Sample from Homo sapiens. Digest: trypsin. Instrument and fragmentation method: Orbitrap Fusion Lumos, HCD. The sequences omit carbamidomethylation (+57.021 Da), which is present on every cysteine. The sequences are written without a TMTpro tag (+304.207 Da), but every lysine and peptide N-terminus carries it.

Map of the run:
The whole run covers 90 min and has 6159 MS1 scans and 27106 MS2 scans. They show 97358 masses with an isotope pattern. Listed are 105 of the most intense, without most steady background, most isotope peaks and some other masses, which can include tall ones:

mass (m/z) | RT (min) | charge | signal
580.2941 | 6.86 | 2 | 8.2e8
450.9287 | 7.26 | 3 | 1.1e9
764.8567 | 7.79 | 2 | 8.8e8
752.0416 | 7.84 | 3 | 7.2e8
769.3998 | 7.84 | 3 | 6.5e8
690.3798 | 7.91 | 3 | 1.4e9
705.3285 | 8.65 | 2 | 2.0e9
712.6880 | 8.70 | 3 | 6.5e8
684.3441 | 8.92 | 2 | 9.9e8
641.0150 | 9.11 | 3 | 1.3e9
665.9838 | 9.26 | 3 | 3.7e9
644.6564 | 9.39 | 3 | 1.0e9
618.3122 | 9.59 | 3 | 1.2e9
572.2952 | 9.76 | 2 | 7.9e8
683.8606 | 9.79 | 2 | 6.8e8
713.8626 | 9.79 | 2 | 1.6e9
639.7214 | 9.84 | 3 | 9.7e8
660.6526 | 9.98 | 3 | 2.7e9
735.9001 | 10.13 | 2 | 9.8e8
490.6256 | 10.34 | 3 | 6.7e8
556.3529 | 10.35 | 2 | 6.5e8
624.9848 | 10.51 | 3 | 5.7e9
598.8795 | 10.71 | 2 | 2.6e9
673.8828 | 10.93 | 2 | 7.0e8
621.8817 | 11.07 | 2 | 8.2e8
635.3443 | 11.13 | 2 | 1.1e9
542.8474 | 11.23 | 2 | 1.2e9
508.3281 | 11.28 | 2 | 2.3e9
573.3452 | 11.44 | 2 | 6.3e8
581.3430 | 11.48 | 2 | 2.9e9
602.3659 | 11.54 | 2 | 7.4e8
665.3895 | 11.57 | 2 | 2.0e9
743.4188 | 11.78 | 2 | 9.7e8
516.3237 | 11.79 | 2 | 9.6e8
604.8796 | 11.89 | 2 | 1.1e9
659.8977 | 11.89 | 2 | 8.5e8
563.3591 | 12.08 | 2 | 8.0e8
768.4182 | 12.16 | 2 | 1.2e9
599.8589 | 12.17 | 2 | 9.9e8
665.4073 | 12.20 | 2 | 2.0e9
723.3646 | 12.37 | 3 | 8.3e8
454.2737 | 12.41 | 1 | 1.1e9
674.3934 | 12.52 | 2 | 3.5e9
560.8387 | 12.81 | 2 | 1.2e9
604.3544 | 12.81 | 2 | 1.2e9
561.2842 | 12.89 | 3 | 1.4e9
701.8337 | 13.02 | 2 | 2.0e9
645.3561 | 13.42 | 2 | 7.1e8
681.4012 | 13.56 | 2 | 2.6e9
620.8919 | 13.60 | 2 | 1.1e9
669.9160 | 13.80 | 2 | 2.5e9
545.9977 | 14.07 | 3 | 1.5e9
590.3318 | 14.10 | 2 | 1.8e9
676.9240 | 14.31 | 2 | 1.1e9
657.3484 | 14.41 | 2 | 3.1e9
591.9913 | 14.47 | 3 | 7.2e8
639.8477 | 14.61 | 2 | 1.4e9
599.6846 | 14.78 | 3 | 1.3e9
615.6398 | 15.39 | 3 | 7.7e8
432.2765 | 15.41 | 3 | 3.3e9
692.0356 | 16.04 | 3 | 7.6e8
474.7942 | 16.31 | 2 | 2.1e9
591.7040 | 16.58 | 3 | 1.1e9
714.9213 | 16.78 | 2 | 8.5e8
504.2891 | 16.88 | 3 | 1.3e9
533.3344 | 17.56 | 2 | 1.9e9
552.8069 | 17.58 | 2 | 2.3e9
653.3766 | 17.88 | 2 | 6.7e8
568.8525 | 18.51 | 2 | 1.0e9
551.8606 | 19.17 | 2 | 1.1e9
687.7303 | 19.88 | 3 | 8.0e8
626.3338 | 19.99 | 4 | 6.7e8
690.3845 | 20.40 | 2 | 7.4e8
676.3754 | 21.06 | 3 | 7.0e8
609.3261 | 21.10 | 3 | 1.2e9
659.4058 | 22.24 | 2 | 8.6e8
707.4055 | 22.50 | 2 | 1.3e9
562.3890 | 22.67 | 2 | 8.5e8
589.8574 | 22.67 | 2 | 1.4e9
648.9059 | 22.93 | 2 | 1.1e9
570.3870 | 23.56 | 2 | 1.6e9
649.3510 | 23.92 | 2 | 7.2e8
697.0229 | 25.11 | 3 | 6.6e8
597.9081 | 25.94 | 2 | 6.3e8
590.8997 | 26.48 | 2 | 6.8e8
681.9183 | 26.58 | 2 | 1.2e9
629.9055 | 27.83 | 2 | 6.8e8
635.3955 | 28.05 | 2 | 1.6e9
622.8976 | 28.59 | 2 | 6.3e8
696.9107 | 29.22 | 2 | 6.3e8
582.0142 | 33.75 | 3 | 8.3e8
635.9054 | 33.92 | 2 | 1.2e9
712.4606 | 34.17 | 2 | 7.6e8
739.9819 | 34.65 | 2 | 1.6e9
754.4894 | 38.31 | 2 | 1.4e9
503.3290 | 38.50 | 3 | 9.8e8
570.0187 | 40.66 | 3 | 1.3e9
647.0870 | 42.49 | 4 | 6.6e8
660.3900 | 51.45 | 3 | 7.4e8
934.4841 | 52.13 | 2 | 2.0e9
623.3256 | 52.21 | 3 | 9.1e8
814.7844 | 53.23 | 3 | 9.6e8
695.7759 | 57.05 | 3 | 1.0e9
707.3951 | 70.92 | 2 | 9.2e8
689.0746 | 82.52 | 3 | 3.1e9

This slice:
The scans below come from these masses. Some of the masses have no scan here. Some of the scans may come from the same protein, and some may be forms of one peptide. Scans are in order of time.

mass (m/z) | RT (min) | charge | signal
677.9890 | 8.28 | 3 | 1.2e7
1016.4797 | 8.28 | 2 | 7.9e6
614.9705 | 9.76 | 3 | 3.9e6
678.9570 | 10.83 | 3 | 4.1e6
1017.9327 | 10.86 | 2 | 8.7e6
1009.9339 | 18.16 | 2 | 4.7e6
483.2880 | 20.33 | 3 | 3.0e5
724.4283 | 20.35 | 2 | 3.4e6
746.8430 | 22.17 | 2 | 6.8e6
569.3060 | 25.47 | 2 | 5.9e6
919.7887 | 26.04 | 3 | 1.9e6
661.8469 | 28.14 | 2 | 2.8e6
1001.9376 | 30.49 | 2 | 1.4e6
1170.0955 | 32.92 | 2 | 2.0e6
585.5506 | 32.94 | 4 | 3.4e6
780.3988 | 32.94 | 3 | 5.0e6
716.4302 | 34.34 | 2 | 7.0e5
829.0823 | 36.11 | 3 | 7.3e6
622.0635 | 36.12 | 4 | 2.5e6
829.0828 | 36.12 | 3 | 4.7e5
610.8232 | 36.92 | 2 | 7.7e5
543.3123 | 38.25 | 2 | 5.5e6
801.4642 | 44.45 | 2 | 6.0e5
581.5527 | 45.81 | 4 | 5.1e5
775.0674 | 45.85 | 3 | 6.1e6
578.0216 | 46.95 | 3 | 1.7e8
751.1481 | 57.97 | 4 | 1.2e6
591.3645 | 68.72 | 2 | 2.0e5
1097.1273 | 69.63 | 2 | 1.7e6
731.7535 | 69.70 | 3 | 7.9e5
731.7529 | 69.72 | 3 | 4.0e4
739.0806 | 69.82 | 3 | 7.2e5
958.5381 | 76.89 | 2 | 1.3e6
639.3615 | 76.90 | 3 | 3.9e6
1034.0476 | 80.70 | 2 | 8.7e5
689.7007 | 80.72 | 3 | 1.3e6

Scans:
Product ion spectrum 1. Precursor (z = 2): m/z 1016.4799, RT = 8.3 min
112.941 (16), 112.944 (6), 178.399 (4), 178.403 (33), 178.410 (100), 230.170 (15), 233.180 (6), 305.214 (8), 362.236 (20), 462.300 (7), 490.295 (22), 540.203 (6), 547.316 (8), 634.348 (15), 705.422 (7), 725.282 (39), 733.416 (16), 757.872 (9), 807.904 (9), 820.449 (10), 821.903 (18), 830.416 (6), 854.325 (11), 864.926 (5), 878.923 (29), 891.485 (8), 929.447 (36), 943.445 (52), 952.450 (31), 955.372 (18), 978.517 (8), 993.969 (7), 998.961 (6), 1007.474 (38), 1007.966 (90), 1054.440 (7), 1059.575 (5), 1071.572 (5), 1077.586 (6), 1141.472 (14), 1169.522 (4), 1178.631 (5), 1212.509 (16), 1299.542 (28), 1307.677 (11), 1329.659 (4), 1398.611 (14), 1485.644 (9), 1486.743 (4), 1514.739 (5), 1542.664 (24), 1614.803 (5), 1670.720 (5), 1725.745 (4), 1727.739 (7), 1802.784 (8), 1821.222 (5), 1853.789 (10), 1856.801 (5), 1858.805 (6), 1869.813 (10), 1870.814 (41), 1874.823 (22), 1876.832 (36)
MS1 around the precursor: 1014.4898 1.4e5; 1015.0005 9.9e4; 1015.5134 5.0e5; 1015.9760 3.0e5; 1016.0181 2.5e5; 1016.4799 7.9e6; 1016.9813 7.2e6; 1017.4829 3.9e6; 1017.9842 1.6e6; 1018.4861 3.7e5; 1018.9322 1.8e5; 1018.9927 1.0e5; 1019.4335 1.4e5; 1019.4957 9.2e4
Peak labels: [(854.325, "y(7)"), (955.372, "y(8) +T"), (1054.440, "y(9) +V"), (1141.472, "y(10) +S"), (1212.509, "y(11) +A"), (1299.542, "y(12) +S"), (1398.611, "y(13) +V"), (1485.644, "y(14) +S"), (1542.664, "y(15) +G"), (1670.720, "y(16) +Q"), (362.236, "b(1) +G"), (490.295, "b(2) +Q"), (547.316, "b(3) +G"), (634.348, "b(4) +S"), (733.416, "b(5) +V"), (820.449, "b(6) +S"), (891.485, "b(7) +A"), (978.517, "b(8) +S"), (1077.586, "b(9) +V"), (1178.631, "b(10) +T"), (1329.659, "b(11) +E(+21.98)"), (1514.739, "b(13) +GQ"), (1059.575, "b(9)-H2O"), (462.300, "a(2)"), (705.422, "a(5)"), (1486.743, "a(13)"), (1007.474, "precursor-H2O++"), (1007.966, "precursor-NH3++"), (305.214, "tag ion")]
Rank 1: GQGSVSASVTEGQQNEQ, carrying a sodium ion in place of a proton (+21.982 Da) at an undetermined site
Reliability: strong
From: Protein SEC13 homolog (SEC13, P55735)

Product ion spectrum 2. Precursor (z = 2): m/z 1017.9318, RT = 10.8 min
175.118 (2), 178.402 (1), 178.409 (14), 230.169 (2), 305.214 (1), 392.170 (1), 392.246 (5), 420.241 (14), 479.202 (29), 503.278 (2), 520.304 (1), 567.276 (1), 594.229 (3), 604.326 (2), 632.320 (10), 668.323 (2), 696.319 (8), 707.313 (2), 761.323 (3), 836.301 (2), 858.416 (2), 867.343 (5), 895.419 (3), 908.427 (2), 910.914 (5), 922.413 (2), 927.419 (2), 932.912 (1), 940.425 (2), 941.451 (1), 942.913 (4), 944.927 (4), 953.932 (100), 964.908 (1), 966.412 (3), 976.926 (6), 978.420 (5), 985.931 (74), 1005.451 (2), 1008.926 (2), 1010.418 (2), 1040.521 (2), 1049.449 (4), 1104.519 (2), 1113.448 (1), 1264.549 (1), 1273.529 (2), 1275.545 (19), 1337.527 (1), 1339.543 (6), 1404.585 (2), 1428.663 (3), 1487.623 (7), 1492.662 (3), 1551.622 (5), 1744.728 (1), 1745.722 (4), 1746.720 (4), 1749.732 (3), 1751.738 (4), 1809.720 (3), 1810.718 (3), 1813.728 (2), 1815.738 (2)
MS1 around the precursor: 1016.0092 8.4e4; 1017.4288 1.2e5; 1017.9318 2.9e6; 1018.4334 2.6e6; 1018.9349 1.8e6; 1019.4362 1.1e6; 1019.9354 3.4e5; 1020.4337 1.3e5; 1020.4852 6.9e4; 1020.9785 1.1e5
Peak labels: [(175.118, "y(1) +R"), (392.170, "y(3) +CG"), (479.202, "y(4) +S"), (594.229, "y(5) +D"), (707.313, "y(6) +I"), (867.343, "y(7) +C"), (966.412, "y(8) +V"), (1113.448, "y(9) +M(+15.99)"), (1339.543, "y(11) +PE"), (420.241, "b(1) +D"), (567.276, "b(2) +M(+15.99)"), (696.319, "b(3) +E"), (922.413, "b(5) +PE"), (1049.449, "y(9)-CH4SO"), (1275.545, "y(11)-CH4SO"), (1404.585, "y(12)-CH4SO"), (1551.622, "y(13)-CH4SO"), (503.278, "b(2)-CH4SO"), (632.320, "b(3)-CH4SO"), (858.416, "b(5)-CH4SO"), (1005.451, "b(6)-CH4SO"), (1104.519, "b(7)-CH4SO"), (1264.549, "b(8)-CH4SO"), (1492.662, "b(10)-CH4SO"), (392.246, "a(1)"), (668.323, "a(3)"), (985.931, "precursor-CH4SO++"), (1008.926, "precursor-H2O++"), (305.214, "tag ion")]
Rank 1: DM(+15.99)EPEM(+15.99)VCIDSCGR
Reliability: very strong
From: Exosome complex component RRP40 (EXOSC3, Q9NQT5)

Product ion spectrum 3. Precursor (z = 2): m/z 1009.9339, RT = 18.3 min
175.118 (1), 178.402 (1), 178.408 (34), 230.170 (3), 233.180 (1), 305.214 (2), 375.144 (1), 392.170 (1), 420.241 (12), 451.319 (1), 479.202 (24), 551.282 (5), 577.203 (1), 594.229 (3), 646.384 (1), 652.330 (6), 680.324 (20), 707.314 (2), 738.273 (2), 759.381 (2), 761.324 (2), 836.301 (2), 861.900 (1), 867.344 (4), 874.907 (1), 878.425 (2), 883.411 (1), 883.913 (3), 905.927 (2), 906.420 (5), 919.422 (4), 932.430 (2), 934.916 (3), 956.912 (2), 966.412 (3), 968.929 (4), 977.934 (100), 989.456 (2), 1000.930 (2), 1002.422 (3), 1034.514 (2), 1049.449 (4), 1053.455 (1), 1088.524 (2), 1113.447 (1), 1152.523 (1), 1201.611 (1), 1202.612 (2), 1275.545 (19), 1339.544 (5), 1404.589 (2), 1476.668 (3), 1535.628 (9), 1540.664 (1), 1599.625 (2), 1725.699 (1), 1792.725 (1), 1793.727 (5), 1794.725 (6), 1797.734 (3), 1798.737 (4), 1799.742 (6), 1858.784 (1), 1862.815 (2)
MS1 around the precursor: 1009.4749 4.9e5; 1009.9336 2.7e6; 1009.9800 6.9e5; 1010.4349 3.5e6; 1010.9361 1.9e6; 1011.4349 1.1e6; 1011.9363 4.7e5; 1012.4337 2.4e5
Relative to scan 2, this peptide measures about 16.00 Da lighter. Shared peaks include that scan's y(3), y(4), y(5), y(6), y(7), y(8), y(9) and y(11). Moved by the same mass: that scan's b(2) to 551.282, b(3) to 680.324, b(5) to 906.420.
Peak labels: [(175.118, "y(1) +R"), (392.170, "y(3) +CG"), (479.202, "y(4) +S"), (594.229, "y(5) +D"), (707.314, "y(6) +I"), (867.344, "y(7) +C"), (966.412, "y(8) +V"), (1113.447, "y(9) +M(+15.99)"), (1339.544, "y(11) +PE"), (1599.625, "y(13) +ME"), (420.241, "b(1) +D"), (551.282, "b(2) +M"), (680.324, "b(3) +E"), (906.420, "b(5) +PE"), (1053.455, "b(6) +M(+15.99)"), (1152.523, "b(7) +V"), (1540.664, "b(10) +CID"), (375.144, "y(3)-NH3"), (577.203, "y(5)-NH3"), (1049.449, "y(9)-CH4SO"), (1275.545, "y(11)-CH4SO"), (1404.589, "y(12)-CH4SO"), (1535.628, "y(13)-CH4SO"), (989.456, "b(6)-CH4SO"), (1088.524, "b(7)-CH4SO"), (1476.668, "b(10)-CH4SO"), (652.330, "a(3)"), (878.425, "a(5)"), (977.934, "precursor-CH4SO++"), (1000.930, "precursor-H2O++"), (305.214, "tag ion")]
Rank 1: DMEPEM(+15.99)VCIDSCGR
Reliability: very strong
From: Exosome complex component RRP40 (EXOSC3, Q9NQT5)

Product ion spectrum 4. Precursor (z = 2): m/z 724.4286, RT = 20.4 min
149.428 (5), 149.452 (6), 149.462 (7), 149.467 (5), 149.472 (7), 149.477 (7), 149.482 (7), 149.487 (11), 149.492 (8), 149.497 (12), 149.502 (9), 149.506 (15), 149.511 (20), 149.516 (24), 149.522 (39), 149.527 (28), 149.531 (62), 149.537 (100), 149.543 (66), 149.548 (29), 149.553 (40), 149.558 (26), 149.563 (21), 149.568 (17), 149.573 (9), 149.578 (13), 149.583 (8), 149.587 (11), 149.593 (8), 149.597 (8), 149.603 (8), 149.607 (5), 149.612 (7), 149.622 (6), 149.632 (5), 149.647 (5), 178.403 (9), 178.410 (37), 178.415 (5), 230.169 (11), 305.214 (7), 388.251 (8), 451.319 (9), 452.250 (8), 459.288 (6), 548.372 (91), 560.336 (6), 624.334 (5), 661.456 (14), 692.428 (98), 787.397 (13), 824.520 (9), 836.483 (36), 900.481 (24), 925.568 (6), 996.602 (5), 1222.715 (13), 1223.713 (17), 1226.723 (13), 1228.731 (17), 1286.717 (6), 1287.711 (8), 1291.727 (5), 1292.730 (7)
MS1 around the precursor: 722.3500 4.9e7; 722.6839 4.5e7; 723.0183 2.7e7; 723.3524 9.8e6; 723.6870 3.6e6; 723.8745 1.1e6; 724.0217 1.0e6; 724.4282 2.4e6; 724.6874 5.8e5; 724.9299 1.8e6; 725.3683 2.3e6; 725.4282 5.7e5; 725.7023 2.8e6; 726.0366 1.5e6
Peak labels: [(451.319, "y(1) +K"), (548.372, "y(2) +P"), (661.456, "y(3) +L"), (824.520, "y(4) +Y"), (925.568, "y(5) +T"), (996.602, "y(6) +A"), (452.250, "b(1) +M(+15.99)"), (624.334, "b(3) +AT"), (787.397, "b(4) +Y"), (900.481, "b(5) +L"), (459.288, "b(2)-CH4SO"), (560.336, "b(3)-CH4SO"), (836.483, "b(5)-CH4SO"), (692.428, "precursor-CH4SO++"), (305.214, "tag ion")]
Rank 1: M(+15.99)ATYLPK
Reliability: very strong
From: 26S proteasome non-ATPase regulatory subunit 1 (PSMD1, Q99460)

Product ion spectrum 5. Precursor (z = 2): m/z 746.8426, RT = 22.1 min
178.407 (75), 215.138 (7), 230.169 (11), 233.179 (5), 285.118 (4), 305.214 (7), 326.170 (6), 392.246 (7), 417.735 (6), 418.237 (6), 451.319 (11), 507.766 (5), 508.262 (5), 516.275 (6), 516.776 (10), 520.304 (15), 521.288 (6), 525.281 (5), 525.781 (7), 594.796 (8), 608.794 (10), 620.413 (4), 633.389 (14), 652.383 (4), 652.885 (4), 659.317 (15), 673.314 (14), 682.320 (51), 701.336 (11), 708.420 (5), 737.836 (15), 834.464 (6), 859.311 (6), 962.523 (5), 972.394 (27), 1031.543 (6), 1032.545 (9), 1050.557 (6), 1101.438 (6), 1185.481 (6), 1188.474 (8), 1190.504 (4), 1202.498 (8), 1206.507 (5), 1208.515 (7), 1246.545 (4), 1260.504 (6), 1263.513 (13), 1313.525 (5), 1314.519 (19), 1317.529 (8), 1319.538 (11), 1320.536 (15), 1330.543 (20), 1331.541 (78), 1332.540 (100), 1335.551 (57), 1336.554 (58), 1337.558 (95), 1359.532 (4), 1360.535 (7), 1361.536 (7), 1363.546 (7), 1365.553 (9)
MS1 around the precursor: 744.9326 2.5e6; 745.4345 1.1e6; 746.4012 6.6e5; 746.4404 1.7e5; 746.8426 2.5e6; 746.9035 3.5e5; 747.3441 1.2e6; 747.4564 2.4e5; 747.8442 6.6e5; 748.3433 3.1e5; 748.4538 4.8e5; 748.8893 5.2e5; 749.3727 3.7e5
Peak labels: none made
Rank 1: unidentified

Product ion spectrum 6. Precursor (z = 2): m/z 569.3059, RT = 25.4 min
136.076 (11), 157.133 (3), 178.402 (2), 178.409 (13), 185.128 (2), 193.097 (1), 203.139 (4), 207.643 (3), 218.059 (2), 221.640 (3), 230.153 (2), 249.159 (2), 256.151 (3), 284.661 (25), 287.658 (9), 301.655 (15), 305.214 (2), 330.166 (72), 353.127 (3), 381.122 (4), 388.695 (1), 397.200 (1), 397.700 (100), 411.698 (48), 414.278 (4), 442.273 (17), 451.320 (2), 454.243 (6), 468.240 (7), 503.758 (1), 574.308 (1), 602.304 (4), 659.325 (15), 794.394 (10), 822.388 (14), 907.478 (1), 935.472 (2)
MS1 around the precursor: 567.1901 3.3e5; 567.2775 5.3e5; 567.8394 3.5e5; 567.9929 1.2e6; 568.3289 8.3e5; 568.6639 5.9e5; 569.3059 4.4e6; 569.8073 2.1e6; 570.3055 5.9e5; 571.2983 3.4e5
Peak labels: [(203.139, "y(2) +AL"), (442.273, "b(1) +H"), (602.304, "b(2) +C"), (659.325, "b(3) +G"), (822.388, "b(4) +Y"), (411.698, "b(4)++"), (935.472, "b(5) +L"), (468.240, "b(5)++"), (503.758, "b(6)++ +A"), (185.128, "y(2)-H2O"), (414.278, "a(1)"), (574.308, "a(2)"), (794.394, "a(4)"), (907.478, "a(5)"), (381.122, "internal CGY"), (136.076, "imm. Y"), (305.214, "tag ion")]
Rank 1: HCGYLAL
Reliability: very strong
From: ATP-dependent 6-phosphofructokinase, liver type (PFKL, P17858) (or a close relative)

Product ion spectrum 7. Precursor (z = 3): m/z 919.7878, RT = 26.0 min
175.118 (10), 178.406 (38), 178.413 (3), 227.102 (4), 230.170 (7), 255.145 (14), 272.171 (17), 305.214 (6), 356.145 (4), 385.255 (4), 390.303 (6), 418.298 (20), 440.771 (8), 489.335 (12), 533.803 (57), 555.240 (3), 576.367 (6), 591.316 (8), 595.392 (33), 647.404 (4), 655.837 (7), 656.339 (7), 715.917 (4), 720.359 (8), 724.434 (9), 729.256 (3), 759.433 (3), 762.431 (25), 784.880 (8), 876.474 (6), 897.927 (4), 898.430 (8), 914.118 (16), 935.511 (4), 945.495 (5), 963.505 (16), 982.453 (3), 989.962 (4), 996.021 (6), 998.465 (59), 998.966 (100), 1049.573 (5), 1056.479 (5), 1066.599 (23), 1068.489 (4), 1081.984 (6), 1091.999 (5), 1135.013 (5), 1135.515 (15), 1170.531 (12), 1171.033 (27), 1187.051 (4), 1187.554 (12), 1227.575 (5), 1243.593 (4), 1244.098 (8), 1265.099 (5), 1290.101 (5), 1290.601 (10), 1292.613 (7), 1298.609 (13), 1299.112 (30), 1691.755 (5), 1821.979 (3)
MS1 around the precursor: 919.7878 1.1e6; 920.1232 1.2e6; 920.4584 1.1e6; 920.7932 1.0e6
Peak labels: [(175.118, "y(1) +R"), (272.171, "y(2) +P"), (385.255, "y(3) +L"), (595.392, "y(5) +PL"), (724.434, "y(6) +E"), (440.771, "y(7)++ +R"), (1066.599, "y(9) +GE"), (533.803, "y(9)++"), (591.316, "y(10)++ +D"), (655.837, "y(11)++ +E"), (720.359, "y(12)++ +E"), (784.880, "y(13)++ +E"), (897.927, "y(15)++ +PE"), (998.465, "y(18)++ +GGS"), (1135.013, "y(21)++ +SAD"), (1170.531, "y(22)++ +A"), (418.298, "b(1) +L"), (489.335, "b(2) +A"), (576.367, "b(3) +S"), (647.404, "b(4) +A"), (762.431, "b(5) +D"), (876.474, "b(7) +GG"), (963.505, "b(8) +S"), (1691.755, "b(14)"), (1081.984, "b(18)++"), (1187.051, "b(20)++ +PL"), (1243.593, "b(21)++ +L"), (255.145, "y(2)-NH3"), (1049.573, "y(9)-NH3"), (945.495, "b(8)-H2O"), (390.303, "a(1)"), (935.511, "a(8)"), (914.118, "precursor-NH3+++"), (227.102, "internal PE"), (356.145, "internal PEE"), (729.256, "internal PEEEED"), (305.214, "tag ion"), (656.339, "y(11)++ iso1"), (898.430, "y(15)++ iso1"), (998.966, "y(18)++ iso1"), (1171.033, "y(22)++ iso1"), (1244.098, "b(21)++ iso1")]
Rank 1: LASADGGSPEEEEDGEREPLLPR
Reliability: very strong
From: Phosphatidylinositol 4-kinase type 2-beta (PI4K2B, Q8TCG2)

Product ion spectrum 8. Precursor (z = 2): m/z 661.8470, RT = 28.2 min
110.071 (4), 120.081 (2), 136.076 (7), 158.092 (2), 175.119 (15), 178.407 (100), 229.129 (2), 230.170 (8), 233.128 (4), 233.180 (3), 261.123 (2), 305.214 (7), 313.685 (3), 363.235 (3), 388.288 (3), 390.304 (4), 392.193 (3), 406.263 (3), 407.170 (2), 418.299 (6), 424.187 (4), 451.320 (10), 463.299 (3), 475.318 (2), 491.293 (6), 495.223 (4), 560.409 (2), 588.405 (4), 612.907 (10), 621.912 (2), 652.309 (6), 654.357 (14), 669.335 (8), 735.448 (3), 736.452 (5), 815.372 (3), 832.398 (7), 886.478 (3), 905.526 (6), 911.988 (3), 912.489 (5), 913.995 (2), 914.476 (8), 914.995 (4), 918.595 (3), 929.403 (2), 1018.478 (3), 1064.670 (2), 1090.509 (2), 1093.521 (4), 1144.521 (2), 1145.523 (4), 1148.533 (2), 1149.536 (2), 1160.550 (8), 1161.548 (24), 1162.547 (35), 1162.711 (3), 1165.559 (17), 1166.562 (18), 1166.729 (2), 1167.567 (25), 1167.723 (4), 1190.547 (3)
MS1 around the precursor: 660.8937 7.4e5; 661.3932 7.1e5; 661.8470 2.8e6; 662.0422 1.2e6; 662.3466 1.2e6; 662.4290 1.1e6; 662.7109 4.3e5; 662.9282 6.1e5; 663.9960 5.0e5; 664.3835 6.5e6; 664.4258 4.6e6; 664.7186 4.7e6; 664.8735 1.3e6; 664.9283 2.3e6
Peak labels: [(175.119, "y(1) +R"), (669.335, "y(5)"), (832.398, "y(6) +Y"), (491.293, "b(1) +W"), (654.357, "b(2) +Y"), (914.476, "b(4) +PY"), (158.092, "y(1)-NH3"), (229.129, "y(2)-NH3"), (392.193, "y(3)-NH3"), (652.309, "y(5)-NH3"), (815.372, "y(6)-NH3"), (463.299, "a(1)"), (886.478, "a(4)"), (136.076, "imm. Y"), (305.214, "tag ion")]
Rank 1: WYPYYAR
Reliability: strong
From: EGF-like repeat and discoidin I-like domain-containing protein 3 (EDIL3, O43854)

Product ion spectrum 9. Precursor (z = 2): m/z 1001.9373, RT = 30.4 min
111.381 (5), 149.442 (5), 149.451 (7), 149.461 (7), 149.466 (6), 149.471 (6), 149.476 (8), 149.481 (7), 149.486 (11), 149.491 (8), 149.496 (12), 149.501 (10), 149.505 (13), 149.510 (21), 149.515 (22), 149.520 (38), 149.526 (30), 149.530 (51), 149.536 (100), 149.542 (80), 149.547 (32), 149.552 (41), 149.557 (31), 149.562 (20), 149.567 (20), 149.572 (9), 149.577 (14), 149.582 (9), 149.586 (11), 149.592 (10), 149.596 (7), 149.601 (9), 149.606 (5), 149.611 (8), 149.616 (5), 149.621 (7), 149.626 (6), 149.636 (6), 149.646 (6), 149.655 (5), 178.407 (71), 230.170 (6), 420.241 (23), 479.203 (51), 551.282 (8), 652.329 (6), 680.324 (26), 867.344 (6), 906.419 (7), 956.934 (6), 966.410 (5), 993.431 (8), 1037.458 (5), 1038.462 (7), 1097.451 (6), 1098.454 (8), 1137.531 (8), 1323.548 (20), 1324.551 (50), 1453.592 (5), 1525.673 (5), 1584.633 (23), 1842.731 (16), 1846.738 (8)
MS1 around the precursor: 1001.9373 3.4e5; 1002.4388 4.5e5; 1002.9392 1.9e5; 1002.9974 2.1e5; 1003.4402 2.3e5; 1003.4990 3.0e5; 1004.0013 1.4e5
Against scan 3, the neutral mass is about 15.99 Da lighter. Recurring here: that scan's b(1), b(2), b(3), b(5), y(4), y(7) and y(8). Moved by the same mass: that scan's b(6) to 1037.458, y(9) to 1097.451, y(11) to 1323.548.
Peak labels: [(479.203, "y(4)"), (867.344, "y(7) +CID"), (966.410, "y(8) +V"), (1097.451, "y(9) +M"), (1323.548, "y(11) +PE"), (420.241, "b(1) +D"), (551.282, "b(2) +M"), (680.324, "b(3) +E"), (906.419, "b(5) +PE"), (1037.458, "b(6) +M"), (652.329, "a(3)"), (993.431, "precursor-NH3++"), (1098.454, "y(9) iso1")]
Rank 1: DMEPEMVCIDSCGR
Reliability: very strong
From: Exosome complex component RRP40 (EXOSC3, Q9NQT5)

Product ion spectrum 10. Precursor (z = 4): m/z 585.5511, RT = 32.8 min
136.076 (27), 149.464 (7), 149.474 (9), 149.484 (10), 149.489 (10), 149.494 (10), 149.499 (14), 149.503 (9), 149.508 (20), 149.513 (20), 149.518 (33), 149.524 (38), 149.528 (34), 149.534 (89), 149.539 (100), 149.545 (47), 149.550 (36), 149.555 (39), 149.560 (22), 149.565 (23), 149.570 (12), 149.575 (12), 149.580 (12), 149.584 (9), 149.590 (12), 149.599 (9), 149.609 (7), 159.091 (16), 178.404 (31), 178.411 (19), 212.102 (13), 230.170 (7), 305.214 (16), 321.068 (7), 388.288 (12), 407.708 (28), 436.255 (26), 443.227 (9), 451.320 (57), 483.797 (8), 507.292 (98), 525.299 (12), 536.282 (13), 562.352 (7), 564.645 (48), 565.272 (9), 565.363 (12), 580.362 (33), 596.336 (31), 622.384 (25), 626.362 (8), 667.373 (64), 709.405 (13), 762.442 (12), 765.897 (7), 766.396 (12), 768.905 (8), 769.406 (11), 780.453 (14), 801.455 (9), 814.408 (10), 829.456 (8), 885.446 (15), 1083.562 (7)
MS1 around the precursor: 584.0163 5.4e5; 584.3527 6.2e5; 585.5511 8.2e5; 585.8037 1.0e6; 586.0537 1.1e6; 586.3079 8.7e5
Peak labels: [(451.320, "y(1) +K"), (565.363, "y(2) +N"), (622.384, "y(3) +G"), (780.453, "y(5) +GT"), (525.299, "b(2) +YG"), (596.336, "b(3) +A"), (667.373, "b(4) +A"), (814.408, "b(5) +M(+15.99)"), (885.446, "b(6) +A"), (762.442, "y(5)-H2O"), (507.292, "b(2)-H2O"), (136.076, "imm. Y"), (305.214, "tag ion")]
Rank 1: YGAAM(+15.99)ALGICCAGTGNK
Reliability: very strong
From: 26S proteasome non-ATPase regulatory subunit 1 (PSMD1, Q99460)

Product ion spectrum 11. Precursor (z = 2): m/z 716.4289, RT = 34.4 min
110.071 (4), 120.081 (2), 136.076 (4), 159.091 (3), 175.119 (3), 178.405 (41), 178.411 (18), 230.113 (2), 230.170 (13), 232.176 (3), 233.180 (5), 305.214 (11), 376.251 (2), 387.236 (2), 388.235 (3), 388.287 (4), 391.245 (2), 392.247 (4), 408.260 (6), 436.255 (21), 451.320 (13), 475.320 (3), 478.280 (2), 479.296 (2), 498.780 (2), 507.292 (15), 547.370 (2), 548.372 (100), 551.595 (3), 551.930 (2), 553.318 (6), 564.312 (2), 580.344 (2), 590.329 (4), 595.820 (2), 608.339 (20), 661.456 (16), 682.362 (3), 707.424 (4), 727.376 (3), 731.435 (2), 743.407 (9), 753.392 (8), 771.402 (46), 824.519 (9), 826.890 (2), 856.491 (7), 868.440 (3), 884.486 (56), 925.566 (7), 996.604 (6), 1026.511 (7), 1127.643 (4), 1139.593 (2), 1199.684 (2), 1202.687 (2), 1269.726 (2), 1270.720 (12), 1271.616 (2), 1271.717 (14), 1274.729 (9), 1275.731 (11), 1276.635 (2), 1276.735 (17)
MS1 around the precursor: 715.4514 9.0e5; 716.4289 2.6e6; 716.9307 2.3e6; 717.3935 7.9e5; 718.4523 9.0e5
Compared with scan 4, this peptide measures about 16.00 Da lighter. Shared peaks include scan 4's y(1), y(2), y(3), y(4), y(5) and y(6). Moved by the same mass: scan 4's b(1) to 436.255, b(3) to 608.339, b(4) to 771.402, b(5) to 884.486.
Peak labels: [(451.320, "y(1) +K"), (548.372, "y(2) +P"), (661.456, "y(3) +L"), (824.519, "y(4) +Y"), (925.566, "y(5) +T"), (996.604, "y(6) +A"), (436.255, "b(1) +M"), (507.292, "b(2) +A"), (608.339, "b(3) +T"), (771.402, "b(4) +Y"), (884.486, "b(5) +L"), (590.329, "b(3)-H2O"), (753.392, "b(4)-H2O"), (408.260, "a(1)"), (479.296, "a(2)"), (580.344, "a(3)"), (743.407, "a(4)"), (856.491, "a(5)"), (707.424, "precursor-H2O++"), (136.076, "imm. Y"), (305.214, "tag ion")]
Rank 1: MATYLPK
Reliability: very strong
From: 26S proteasome non-ATPase regulatory subunit 1 (PSMD1, Q99460)

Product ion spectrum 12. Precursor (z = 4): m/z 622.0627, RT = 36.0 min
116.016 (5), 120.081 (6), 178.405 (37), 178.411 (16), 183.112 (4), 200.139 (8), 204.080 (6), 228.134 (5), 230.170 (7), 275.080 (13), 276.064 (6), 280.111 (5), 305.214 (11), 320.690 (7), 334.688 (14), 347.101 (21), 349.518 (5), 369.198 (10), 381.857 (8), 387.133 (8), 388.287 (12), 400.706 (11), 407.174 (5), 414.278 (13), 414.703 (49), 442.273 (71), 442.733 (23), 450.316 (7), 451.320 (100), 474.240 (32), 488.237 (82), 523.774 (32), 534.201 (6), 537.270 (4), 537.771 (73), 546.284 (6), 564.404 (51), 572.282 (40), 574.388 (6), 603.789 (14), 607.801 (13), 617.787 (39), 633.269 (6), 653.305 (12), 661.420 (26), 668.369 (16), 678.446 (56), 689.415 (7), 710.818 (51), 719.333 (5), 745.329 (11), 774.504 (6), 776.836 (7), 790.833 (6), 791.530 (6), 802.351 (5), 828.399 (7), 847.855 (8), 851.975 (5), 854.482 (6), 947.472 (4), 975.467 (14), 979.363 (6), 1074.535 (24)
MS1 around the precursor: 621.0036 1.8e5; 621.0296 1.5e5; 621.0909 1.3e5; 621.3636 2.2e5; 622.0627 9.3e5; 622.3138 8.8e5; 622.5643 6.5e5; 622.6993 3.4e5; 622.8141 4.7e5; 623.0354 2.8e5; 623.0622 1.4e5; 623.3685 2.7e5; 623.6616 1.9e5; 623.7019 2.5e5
Peak labels: [(451.320, "y(1) +K"), (564.404, "y(2) +L"), (678.446, "y(3) +N"), (791.530, "y(4) +L"), (442.273, "b(1) +H"), (668.369, "b(3) +PE"), (334.688, "b(3)++"), (828.399, "b(4) +C"), (414.703, "b(4)++"), (975.467, "b(5) +F"), (488.237, "b(5)++"), (1074.535, "b(6) +V"), (537.771, "b(6)++"), (617.787, "b(7)++ +C"), (653.305, "b(8)++ +A"), (710.818, "b(9)++ +D"), (790.833, "b(10)++ +C"), (847.855, "b(11)++ +N"), (661.420, "y(3)-NH3"), (774.504, "y(4)-NH3"), (414.278, "a(1)"), (947.472, "a(5)"), (200.139, "internal NL-CO"), (228.134, "internal NL"), (275.080, "internal CN"), (276.064, "internal DC"), (347.101, "internal CAD"), (387.133, "internal PEC"), (407.174, "internal CFV"), (534.201, "internal PECF"), (633.269, "internal PECFV"), (120.081, "imm. F"), (305.214, "tag ion")]
Rank 1: HPECFVCADCNLNLK
Reliability: very strong
From: PDZ and LIM domain protein 3 (PDLIM3, Q53GG5)

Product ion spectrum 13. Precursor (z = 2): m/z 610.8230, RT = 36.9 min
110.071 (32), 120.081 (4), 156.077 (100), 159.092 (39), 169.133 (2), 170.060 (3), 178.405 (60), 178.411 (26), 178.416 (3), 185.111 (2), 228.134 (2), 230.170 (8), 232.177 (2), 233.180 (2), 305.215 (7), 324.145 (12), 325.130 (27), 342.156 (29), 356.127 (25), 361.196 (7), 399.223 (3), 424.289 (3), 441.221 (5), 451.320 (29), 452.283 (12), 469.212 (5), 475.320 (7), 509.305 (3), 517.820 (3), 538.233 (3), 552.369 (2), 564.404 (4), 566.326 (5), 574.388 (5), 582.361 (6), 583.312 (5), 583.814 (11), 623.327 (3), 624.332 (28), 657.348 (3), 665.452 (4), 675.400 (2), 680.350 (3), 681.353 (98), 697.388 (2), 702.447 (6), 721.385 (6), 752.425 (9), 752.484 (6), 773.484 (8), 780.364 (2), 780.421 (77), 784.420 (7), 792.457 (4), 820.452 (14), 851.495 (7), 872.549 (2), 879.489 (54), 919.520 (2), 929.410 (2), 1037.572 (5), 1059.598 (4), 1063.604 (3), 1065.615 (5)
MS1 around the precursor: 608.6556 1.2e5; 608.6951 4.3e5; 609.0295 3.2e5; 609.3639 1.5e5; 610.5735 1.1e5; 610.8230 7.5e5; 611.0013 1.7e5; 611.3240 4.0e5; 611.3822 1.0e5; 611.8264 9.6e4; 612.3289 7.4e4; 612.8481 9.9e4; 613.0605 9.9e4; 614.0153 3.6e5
Peak labels: [(156.077, "y(1) +H"), (342.156, "y(2) +W"), (441.221, "y(3) +V"), (452.283, "b(1) +F"), (566.326, "b(2) +N"), (681.353, "b(3) +D"), (780.421, "b(4) +V"), (879.489, "b(5) +V"), (324.145, "y(2)-H2O"), (424.289, "a(1)"), (752.425, "a(4)"), (851.495, "a(5)"), (110.071, "imm. H"), (120.081, "imm. F"), (159.092, "imm. W"), (305.215, "tag ion")]
Rank 1: FNDVVWH
Reliability: very strong
From: Protein SEC13 homolog (SEC13, P55735)

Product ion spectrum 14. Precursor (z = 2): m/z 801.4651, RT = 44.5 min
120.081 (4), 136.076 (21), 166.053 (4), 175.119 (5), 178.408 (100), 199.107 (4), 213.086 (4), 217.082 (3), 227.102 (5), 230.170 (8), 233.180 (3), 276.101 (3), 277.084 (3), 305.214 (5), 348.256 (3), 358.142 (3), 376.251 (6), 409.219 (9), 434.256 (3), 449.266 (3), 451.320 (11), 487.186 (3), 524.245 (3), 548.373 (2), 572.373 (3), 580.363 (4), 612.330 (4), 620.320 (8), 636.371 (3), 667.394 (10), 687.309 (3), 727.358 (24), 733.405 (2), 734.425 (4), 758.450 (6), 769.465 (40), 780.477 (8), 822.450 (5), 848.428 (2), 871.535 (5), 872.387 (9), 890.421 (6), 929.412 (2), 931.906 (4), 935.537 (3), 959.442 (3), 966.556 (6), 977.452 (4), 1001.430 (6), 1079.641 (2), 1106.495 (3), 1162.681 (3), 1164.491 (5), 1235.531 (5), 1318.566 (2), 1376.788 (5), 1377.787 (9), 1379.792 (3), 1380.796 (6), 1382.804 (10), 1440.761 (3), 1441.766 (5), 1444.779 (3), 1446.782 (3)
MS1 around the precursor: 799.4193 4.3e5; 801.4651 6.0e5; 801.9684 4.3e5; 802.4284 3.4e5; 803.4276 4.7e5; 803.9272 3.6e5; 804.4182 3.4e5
Peak labels: [(451.320, "y(1) +K"), (580.363, "y(2) +E"), (667.394, "y(3) +S"), (780.477, "y(4) +L"), (966.556, "y(5) +W"), (1079.641, "y(6) +L"), (376.251, "b(1) +A"), (636.371, "b(3) +M(+15.99)L"), (822.450, "b(4) +W"), (935.537, "b(5) +L"), (1162.681, "y(7)-CH4SO"), (572.373, "b(3)-CH4SO"), (758.450, "b(4)-CH4SO"), (871.535, "b(5)-CH4SO"), (348.256, "a(1)"), (769.465, "precursor-CH4SO++"), (305.214, "tag ion")]
Rank 1: AM(+15.99)LWLSEK
Reliability: strong
From: ATP-dependent 6-phosphofructokinase, liver type (PFKL, P17858)

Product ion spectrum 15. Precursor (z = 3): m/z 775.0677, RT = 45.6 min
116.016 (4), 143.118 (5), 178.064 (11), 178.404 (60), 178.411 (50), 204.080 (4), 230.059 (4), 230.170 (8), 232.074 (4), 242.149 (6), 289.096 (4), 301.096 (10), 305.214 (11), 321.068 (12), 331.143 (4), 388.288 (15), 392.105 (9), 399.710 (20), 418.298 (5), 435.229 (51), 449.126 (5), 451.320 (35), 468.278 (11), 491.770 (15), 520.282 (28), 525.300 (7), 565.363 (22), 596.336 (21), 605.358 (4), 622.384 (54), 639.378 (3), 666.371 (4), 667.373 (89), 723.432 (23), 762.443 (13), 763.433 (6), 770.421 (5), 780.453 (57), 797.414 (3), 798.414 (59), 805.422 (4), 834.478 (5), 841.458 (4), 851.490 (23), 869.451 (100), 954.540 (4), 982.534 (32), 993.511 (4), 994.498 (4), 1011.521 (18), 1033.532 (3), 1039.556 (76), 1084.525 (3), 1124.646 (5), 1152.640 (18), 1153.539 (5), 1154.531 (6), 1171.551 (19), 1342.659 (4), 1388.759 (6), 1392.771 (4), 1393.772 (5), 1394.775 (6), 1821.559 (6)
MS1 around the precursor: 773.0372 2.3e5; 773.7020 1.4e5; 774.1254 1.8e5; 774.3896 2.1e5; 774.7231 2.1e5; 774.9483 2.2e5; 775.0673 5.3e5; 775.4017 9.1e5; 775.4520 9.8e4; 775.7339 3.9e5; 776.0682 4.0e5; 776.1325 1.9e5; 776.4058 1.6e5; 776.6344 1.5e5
Against scan 10, this peptide measures about 15.99 Da lighter. Recurring here: scan 10's b(2), b(3), b(4), y(1), y(2), y(3) and y(5). Moved by the same mass: scan 10's b(5) to 798.414, b(6) to 869.451.
Peak labels: [(451.320, "y(1) +K"), (565.363, "y(2) +N"), (622.384, "y(3) +G"), (723.432, "y(4) +T"), (780.453, "y(5) +G"), (851.490, "y(6) +A"), (1011.521, "y(7) +C"), (1171.551, "y(8) +C"), (468.278, "b(1) +Y"), (525.300, "b(2) +G"), (596.336, "b(3) +A"), (667.373, "b(4) +A"), (798.414, "b(5) +M"), (869.451, "b(6) +A"), (982.534, "b(7) +L"), (1039.556, "b(8) +G"), (1152.640, "b(9) +I"), (605.358, "y(3)-NH3"), (762.443, "y(5)-H2O"), (763.433, "y(5)-NH3"), (993.511, "y(7)-H2O"), (994.498, "y(7)-NH3"), (1153.539, "y(8)-H2O"), (1154.531, "y(8)-NH3"), (639.378, "a(4)"), (770.421, "a(5)"), (841.458, "a(6)"), (954.540, "a(7)"), (1124.646, "a(9)"), (204.080, "internal CA-CO"), (232.074, "internal CA"), (242.149, "internal ALG"), (289.096, "internal CAG"), (321.068, "internal CC"), (331.143, "internal GIC"), (392.105, "internal CCA"), (449.126, "internal CCAG"), (305.214, "tag ion")]
Rank 1: YGAAMALGICCAGTGNK
Reliability: very strong
From: 26S proteasome non-ATPase regulatory subunit 1 (PSMD1, Q99460)

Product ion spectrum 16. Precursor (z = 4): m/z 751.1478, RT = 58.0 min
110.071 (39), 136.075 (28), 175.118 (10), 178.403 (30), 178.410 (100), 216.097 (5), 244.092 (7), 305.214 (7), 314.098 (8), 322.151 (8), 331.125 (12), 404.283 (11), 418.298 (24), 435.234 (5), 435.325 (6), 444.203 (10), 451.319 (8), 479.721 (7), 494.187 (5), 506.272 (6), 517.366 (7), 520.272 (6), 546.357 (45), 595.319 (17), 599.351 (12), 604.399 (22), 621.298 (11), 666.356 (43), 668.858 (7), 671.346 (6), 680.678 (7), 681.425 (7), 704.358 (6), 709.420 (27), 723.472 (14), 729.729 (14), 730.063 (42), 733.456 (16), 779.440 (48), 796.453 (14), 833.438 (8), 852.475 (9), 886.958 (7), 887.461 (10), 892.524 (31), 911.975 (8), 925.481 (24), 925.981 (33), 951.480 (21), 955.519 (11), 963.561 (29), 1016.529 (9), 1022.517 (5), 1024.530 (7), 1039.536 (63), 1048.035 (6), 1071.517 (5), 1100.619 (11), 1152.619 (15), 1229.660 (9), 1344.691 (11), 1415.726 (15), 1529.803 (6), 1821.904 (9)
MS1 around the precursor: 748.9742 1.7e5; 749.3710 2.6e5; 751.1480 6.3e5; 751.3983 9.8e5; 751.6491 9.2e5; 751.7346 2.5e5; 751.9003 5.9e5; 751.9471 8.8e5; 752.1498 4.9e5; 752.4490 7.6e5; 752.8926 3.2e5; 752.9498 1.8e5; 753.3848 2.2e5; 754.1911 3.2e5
Peak labels: [(175.118, "y(1) +R"), (595.319, "y(5)"), (666.356, "y(6) +A"), (779.440, "y(7) +I"), (892.524, "y(8) +L"), (963.561, "y(9) +A"), (1100.619, "y(10) +H"), (1229.660, "y(11) +E"), (1344.691, "y(12) +D"), (1415.726, "y(13) +A"), (833.438, "y(15)++ +HL"), (925.481, "y(17)++ +PS"), (418.298, "b(1) +L"), (546.357, "b(2) +Q"), (709.420, "b(3) +Y"), (796.453, "b(4) +S"), (1039.536, "b(6) +QD"), (1152.619, "b(7) +I"), (886.958, "b(13)++"), (951.480, "b(14)++ +E"), (1022.517, "b(6)-NH3"), (681.425, "a(3)"), (216.097, "internal SQ"), (244.092, "internal QD"), (322.151, "internal PSH"), (331.125, "internal SQD"), (435.234, "internal IPSH"), (494.187, "internal YSQD"), (506.272, "internal PSHLA"), (621.298, "internal PSHLAD"), (110.071, "imm. H"), (136.075, "imm. Y"), (305.214, "tag ion"), (887.461, "b(13)++ iso1"), (925.981, "y(17)++ iso1")]
Rank 1: LQYSQDIPSHLADEHALIASYVAR
Reliability: very strong
From: Dystrobrevin beta (DTNB, O60941)

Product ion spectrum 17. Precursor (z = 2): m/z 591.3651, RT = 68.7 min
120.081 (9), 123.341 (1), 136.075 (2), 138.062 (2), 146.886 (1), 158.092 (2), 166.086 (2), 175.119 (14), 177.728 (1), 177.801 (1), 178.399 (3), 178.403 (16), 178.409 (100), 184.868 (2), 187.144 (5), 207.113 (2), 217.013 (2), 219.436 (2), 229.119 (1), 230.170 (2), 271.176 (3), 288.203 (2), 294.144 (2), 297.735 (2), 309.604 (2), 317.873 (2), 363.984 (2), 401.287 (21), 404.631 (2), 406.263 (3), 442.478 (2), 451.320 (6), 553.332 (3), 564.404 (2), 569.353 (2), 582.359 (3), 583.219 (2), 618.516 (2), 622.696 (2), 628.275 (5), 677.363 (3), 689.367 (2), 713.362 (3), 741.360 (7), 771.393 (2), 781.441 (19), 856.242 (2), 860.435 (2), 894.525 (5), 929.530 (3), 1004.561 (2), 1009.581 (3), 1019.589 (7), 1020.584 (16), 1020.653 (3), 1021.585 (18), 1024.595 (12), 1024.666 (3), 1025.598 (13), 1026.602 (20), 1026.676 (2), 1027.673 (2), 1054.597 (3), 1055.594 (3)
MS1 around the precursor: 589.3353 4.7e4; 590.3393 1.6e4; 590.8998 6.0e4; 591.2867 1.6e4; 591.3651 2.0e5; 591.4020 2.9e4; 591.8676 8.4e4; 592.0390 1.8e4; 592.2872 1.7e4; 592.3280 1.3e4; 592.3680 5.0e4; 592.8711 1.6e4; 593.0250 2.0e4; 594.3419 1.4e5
Peak labels: [(175.119, "y(1) +R"), (288.203, "y(2) +L"), (401.287, "y(3) +I"), (406.263, "b(1) +T"), (553.332, "b(2) +F"), (781.441, "b(4) +LD"), (894.525, "b(5) +I"), (158.092, "y(1)-NH3"), (271.176, "y(2)-NH3"), (582.359, "precursor-H2O++"), (120.081, "imm. F")]
Rank 1: TFLDILR
Reliability: strong
From: Zinc finger protein with KRAB and SCAN domains 2 (ZKSCAN2, Q63HK3)

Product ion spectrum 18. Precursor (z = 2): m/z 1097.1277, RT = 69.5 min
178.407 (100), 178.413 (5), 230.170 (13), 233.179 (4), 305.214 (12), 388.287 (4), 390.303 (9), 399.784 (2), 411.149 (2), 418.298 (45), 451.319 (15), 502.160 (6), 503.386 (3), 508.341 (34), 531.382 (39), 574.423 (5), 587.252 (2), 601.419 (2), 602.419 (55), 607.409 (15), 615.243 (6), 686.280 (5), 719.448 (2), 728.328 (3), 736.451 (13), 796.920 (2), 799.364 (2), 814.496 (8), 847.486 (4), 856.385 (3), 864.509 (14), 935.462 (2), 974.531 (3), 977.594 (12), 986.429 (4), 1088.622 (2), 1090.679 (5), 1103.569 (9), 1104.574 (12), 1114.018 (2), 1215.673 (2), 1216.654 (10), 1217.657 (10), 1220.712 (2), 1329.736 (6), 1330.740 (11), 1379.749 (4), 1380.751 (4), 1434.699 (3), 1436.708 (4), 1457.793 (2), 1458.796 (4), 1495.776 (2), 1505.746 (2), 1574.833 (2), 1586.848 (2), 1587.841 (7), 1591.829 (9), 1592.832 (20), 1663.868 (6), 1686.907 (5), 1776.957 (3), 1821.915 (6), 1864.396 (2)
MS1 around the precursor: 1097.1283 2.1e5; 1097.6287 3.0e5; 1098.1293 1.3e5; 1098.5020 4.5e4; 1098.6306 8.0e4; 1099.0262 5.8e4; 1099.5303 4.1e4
Peak labels: [(451.319, "y(1) +K"), (508.341, "y(2) +G"), (607.409, "y(3) +V"), (736.451, "y(4) +E"), (864.509, "y(5) +Q"), (977.594, "y(6) +I"), (1090.679, "y(7) +I"), (1379.749, "y(9) +CE"), (1591.829, "y(11) +PD"), (418.298, "b(1) +L"), (531.382, "b(2) +L"), (602.419, "b(3) +A"), (814.496, "b(5) +PD"), (974.531, "b(6) +C"), (1103.569, "b(7) +E"), (1216.654, "b(8) +I"), (1329.736, "b(9) +I"), (1457.793, "b(10) +Q"), (1586.848, "b(11) +E"), (847.486, "y(5)-NH3"), (390.303, "a(1)"), (503.386, "a(2)"), (574.423, "a(3)"), (502.160, "internal PDCE"), (615.243, "internal PDCEI"), (728.328, "internal PDCEII"), (305.214, "tag ion"), (1104.574, "b(7) iso1"), (1217.657, "b(8) iso1"), (1380.751, "y(9) iso1"), (1458.796, "b(10) iso1")]
Rank 1: LLAPDCEIIQEVGK
Reliability: very strong
From: Exosome complex component RRP40 (EXOSC3, Q9NQT5)

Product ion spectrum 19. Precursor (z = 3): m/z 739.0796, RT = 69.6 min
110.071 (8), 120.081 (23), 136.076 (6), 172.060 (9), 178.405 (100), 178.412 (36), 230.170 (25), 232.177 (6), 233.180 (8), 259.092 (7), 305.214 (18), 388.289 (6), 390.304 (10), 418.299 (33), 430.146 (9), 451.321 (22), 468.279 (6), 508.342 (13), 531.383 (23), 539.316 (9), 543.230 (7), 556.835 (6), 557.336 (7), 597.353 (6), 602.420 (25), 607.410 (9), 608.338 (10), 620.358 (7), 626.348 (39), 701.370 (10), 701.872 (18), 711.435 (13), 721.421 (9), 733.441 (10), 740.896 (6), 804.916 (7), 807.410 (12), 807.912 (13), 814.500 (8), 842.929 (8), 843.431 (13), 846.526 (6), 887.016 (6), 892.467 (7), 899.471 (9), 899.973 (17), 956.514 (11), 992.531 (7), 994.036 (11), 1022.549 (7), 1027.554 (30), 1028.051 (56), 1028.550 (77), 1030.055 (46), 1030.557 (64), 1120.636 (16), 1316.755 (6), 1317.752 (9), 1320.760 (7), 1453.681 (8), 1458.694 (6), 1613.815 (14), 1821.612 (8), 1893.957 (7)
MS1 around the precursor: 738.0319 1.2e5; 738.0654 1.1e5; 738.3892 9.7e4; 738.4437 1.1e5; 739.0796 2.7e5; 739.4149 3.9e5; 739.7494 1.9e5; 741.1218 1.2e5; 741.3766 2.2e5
Relative to scan 18, the neutral mass is about 21.98 Da heavier. The peaks in common include scan 18's b(1), b(2), b(3), b(5), y(1), y(2) and y(3). Shifted by that mass: that scan's y(11) to 1613.815.
Peak labels: [(451.321, "y(1) +K"), (508.342, "y(2) +G"), (607.410, "y(3) +V"), (701.370, "y(9)++"), (1613.815, "y(11) +PD"), (807.410, "y(11)++"), (842.929, "y(12)++ +A"), (899.471, "y(13)++ +L"), (418.299, "b(1) +L"), (531.383, "b(2) +L"), (602.420, "b(3) +A"), (814.500, "b(5) +PD"), (956.514, "b(6)-H2O"), (390.304, "a(1)"), (305.214, "tag ion"), (807.912, "y(11)++ iso1"), (843.431, "y(12)++ iso1"), (899.973, "y(13)++ iso1")]
Rank 1: LLAPDCEIIQEVGK + a sodium ion in place of a proton (+21.982 Da) (site open)
Reliability: strong
From: Exosome complex component RRP40 (EXOSC3, Q9NQT5)

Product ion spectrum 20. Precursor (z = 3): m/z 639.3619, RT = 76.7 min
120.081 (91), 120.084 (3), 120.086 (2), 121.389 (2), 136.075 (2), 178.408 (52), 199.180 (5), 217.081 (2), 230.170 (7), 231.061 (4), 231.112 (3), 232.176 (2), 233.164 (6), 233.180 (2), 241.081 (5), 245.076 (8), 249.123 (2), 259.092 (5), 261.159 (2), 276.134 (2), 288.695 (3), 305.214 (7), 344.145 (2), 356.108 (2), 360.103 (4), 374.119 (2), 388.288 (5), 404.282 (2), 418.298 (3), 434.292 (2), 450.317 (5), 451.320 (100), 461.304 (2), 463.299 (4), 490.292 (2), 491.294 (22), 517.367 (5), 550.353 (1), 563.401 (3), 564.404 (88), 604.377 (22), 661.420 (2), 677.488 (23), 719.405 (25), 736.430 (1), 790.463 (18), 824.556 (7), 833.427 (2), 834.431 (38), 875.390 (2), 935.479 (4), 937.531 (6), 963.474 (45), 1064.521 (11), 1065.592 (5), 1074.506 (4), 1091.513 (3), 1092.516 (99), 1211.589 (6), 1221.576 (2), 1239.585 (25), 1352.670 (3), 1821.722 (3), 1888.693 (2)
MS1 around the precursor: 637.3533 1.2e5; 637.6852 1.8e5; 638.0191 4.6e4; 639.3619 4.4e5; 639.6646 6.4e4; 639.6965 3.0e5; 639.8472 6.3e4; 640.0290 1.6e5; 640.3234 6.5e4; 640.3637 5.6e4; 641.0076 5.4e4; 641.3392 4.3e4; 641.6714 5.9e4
Peak labels: [(451.320, "y(1) +K"), (564.404, "y(2) +I"), (677.488, "y(3) +L"), (824.556, "y(4) +F"), (491.294, "b(1) +W"), (604.377, "b(2) +I"), (719.405, "b(3) +D"), (834.431, "b(4) +D"), (963.474, "b(5) +E"), (1092.516, "b(6) +E"), (1239.585, "b(7) +F"), (1352.670, "b(8) +L"), (434.292, "y(1)-NH3"), (1074.506, "b(6)-H2O"), (1221.576, "b(7)-H2O"), (463.299, "a(1)"), (935.479, "a(5)"), (1064.521, "a(6)"), (1211.589, "a(7)"), (217.081, "internal DE-CO"), (231.061, "internal DD"), (233.164, "internal FL-CO"), (241.081, "internal EE-H2O"), (245.076, "internal DE"), (259.092, "internal EE"), (261.159, "internal FL"), (344.145, "internal IDD"), (356.108, "internal DEE-H2O"), (360.103, "internal DDE"), (374.119, "internal DEE"), (120.081, "imm. F"), (305.214, "tag ion")]
Rank 1: WIDDEEFLIK
Reliability: very strong
From: Phosphatidylinositol 4-kinase type 2-beta (PI4K2B, Q8TCG2)

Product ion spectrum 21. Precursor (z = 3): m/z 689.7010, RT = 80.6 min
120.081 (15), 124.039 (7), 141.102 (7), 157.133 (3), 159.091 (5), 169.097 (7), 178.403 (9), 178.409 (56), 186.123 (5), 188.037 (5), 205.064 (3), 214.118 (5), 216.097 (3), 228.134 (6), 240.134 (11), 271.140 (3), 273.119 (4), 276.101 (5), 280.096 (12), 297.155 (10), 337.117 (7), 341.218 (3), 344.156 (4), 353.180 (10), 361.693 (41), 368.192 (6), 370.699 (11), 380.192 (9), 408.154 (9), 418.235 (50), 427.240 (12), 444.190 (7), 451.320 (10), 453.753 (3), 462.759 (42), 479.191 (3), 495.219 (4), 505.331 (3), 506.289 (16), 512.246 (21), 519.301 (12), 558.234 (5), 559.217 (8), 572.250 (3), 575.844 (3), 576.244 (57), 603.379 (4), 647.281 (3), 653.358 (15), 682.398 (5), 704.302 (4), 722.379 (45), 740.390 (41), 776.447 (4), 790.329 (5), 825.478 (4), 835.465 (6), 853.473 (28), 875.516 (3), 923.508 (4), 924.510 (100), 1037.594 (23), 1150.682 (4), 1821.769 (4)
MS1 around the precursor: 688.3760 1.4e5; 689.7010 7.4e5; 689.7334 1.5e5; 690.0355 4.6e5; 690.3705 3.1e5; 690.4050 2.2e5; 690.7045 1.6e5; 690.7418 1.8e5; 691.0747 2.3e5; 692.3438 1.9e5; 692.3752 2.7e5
Peak labels: [(280.096, "y(2) +M(+15.99)N"), (337.117, "y(3) +G"), (408.154, "y(4) +A"), (479.191, "y(5) +A"), (576.244, "y(6) +P"), (647.281, "y(7) +A"), (704.302, "y(8) +G"), (506.289, "b(2) +SN"), (653.358, "b(3) +F"), (740.390, "b(4) +S"), (853.473, "b(5) +L"), (924.510, "b(6) +A"), (1037.594, "b(7) +I"), (1150.682, "b(8) +L"), (216.097, "y(2)-CH4SO"), (273.119, "y(3)-CH4SO"), (344.156, "y(4)-CH4SO"), (512.246, "y(6)-CH4SO"), (559.217, "y(6)-NH3"), (722.379, "b(4)-H2O"), (835.465, "b(5)-H2O"), (825.478, "a(5)"), (141.102, "internal AP-CO"), (169.097, "internal AP"), (186.123, "internal NV-CO"), (205.064, "internal GM(+15.99)"), (214.118, "internal NV"), (228.134, "internal LN"), (240.134, "internal APA"), (271.140, "internal NVG"), (276.101, "internal AGM(+15.99)"), (297.155, "internal GAPA"), (341.218, "internal ILN"), (444.190, "internal PAAGM(+15.99)"), (120.081, "imm. F")]
Rank 1: SNFSLAILNVGAPAAGM(+15.99)N
Reliability: very strong
From: ATP-dependent 6-phosphofructokinase, liver type (PFKL, P17858)

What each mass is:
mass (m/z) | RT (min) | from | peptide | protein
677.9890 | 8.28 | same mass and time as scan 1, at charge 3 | GQGSVSASVTEGQQNEQ plus a sodium ion in place of a proton (+21.982 Da), site not determined | SEC13
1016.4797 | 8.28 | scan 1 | GQGSVSASVTEGQQNEQ plus a sodium ion in place of a proton (+21.982 Da), site not determined | SEC13
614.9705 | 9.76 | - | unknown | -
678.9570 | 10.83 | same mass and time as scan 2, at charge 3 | DM(+15.99)EPEM(+15.99)VCIDSCGR | EXOSC3
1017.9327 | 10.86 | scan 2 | DM(+15.99)EPEM(+15.99)VCIDSCGR | EXOSC3
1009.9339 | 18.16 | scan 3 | DMEPEM(+15.99)VCIDSCGR | EXOSC3
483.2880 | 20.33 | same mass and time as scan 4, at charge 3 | M(+15.99)ATYLPK | PSMD1
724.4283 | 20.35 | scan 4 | M(+15.99)ATYLPK | PSMD1
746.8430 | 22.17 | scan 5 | unknown | -
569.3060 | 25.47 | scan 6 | HCGYLAL | PFKL (or a close relative)
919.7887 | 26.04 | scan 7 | LASADGGSPEEEEDGEREPLLPR | PI4K2B
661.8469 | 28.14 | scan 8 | WYPYYAR | EDIL3
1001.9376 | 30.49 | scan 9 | DMEPEMVCIDSCGR | EXOSC3
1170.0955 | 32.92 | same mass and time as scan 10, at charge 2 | YGAAM(+15.99)ALGICCAGTGNK | PSMD1
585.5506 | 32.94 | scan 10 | YGAAM(+15.99)ALGICCAGTGNK | PSMD1
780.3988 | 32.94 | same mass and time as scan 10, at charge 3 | YGAAM(+15.99)ALGICCAGTGNK | PSMD1
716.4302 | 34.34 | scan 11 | MATYLPK | PSMD1
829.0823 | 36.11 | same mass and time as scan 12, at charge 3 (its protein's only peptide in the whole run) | HPECFVCADCNLNLK | PDLIM3 (rests on one peptide)
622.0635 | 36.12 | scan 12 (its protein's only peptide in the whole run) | HPECFVCADCNLNLK | PDLIM3 (rests on one peptide)
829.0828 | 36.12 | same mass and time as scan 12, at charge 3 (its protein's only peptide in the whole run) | HPECFVCADCNLNLK | PDLIM3 (rests on one peptide)
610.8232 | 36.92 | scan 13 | FNDVVWH | SEC13
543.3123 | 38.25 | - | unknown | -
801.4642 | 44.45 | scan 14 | AM(+15.99)LWLSEK | PFKL
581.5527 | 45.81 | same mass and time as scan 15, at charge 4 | YGAAMALGICCAGTGNK | PSMD1
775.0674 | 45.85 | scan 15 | YGAAMALGICCAGTGNK | PSMD1
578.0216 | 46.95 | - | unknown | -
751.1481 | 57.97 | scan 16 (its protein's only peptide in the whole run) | LQYSQDIPSHLADEHALIASYVAR | DTNB (rests on one peptide)
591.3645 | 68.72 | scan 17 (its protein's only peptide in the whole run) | TFLDILR | ZKSCAN2 (rests on one peptide)
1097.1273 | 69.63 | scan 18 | LLAPDCEIIQEVGK | EXOSC3
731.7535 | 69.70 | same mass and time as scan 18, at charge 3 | LLAPDCEIIQEVGK | EXOSC3
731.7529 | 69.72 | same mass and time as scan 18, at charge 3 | LLAPDCEIIQEVGK | EXOSC3
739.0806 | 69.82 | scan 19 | LLAPDCEIIQEVGK + a sodium ion in place of a proton (+21.982 Da) (site open) | EXOSC3
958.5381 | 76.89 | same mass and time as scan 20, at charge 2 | WIDDEEFLIK | PI4K2B
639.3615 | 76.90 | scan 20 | WIDDEEFLIK | PI4K2B
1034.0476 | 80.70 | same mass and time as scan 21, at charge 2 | SNFSLAILNVGAPAAGM(+15.99)N | PFKL
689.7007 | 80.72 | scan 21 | SNFSLAILNVGAPAAGM(+15.99)N | PFKL

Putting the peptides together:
- Scans 1 and 13: 2 peptides of Protein SEC13 homolog (SEC13, P55735). These scans cover residues 261-267 and 306-322 of its 322 residues.
- Scans 2, 3, 9, 18 and 19: 2 peptides of Exosome complex component RRP40 (EXOSC3, Q9NQT5). These scans cover residues 173-186 and 210-223 of its 275 residues.
- Scans 4, 10, 11 and 15: 2 peptides of 26S proteasome non-ATPase regulatory subunit 1 (PSMD1, Q99460). These scans cover residues 423-429 and 650-666 of its 953 residues.
- Scans 6, 14 and 21: 3 peptides of ATP-dependent 6-phosphofructokinase, liver type (PFKL, P17858). These scans cover residues 211-217, 398-415 and 682-689 of its 780 residues. 1 of the peptides could also come from a close relative.
- Scans 7 and 20: 2 peptides of Phosphatidylinositol 4-kinase type 2-beta (PI4K2B, Q8TCG2). These scans cover residues 10-32 and 330-339 of its 481 residues.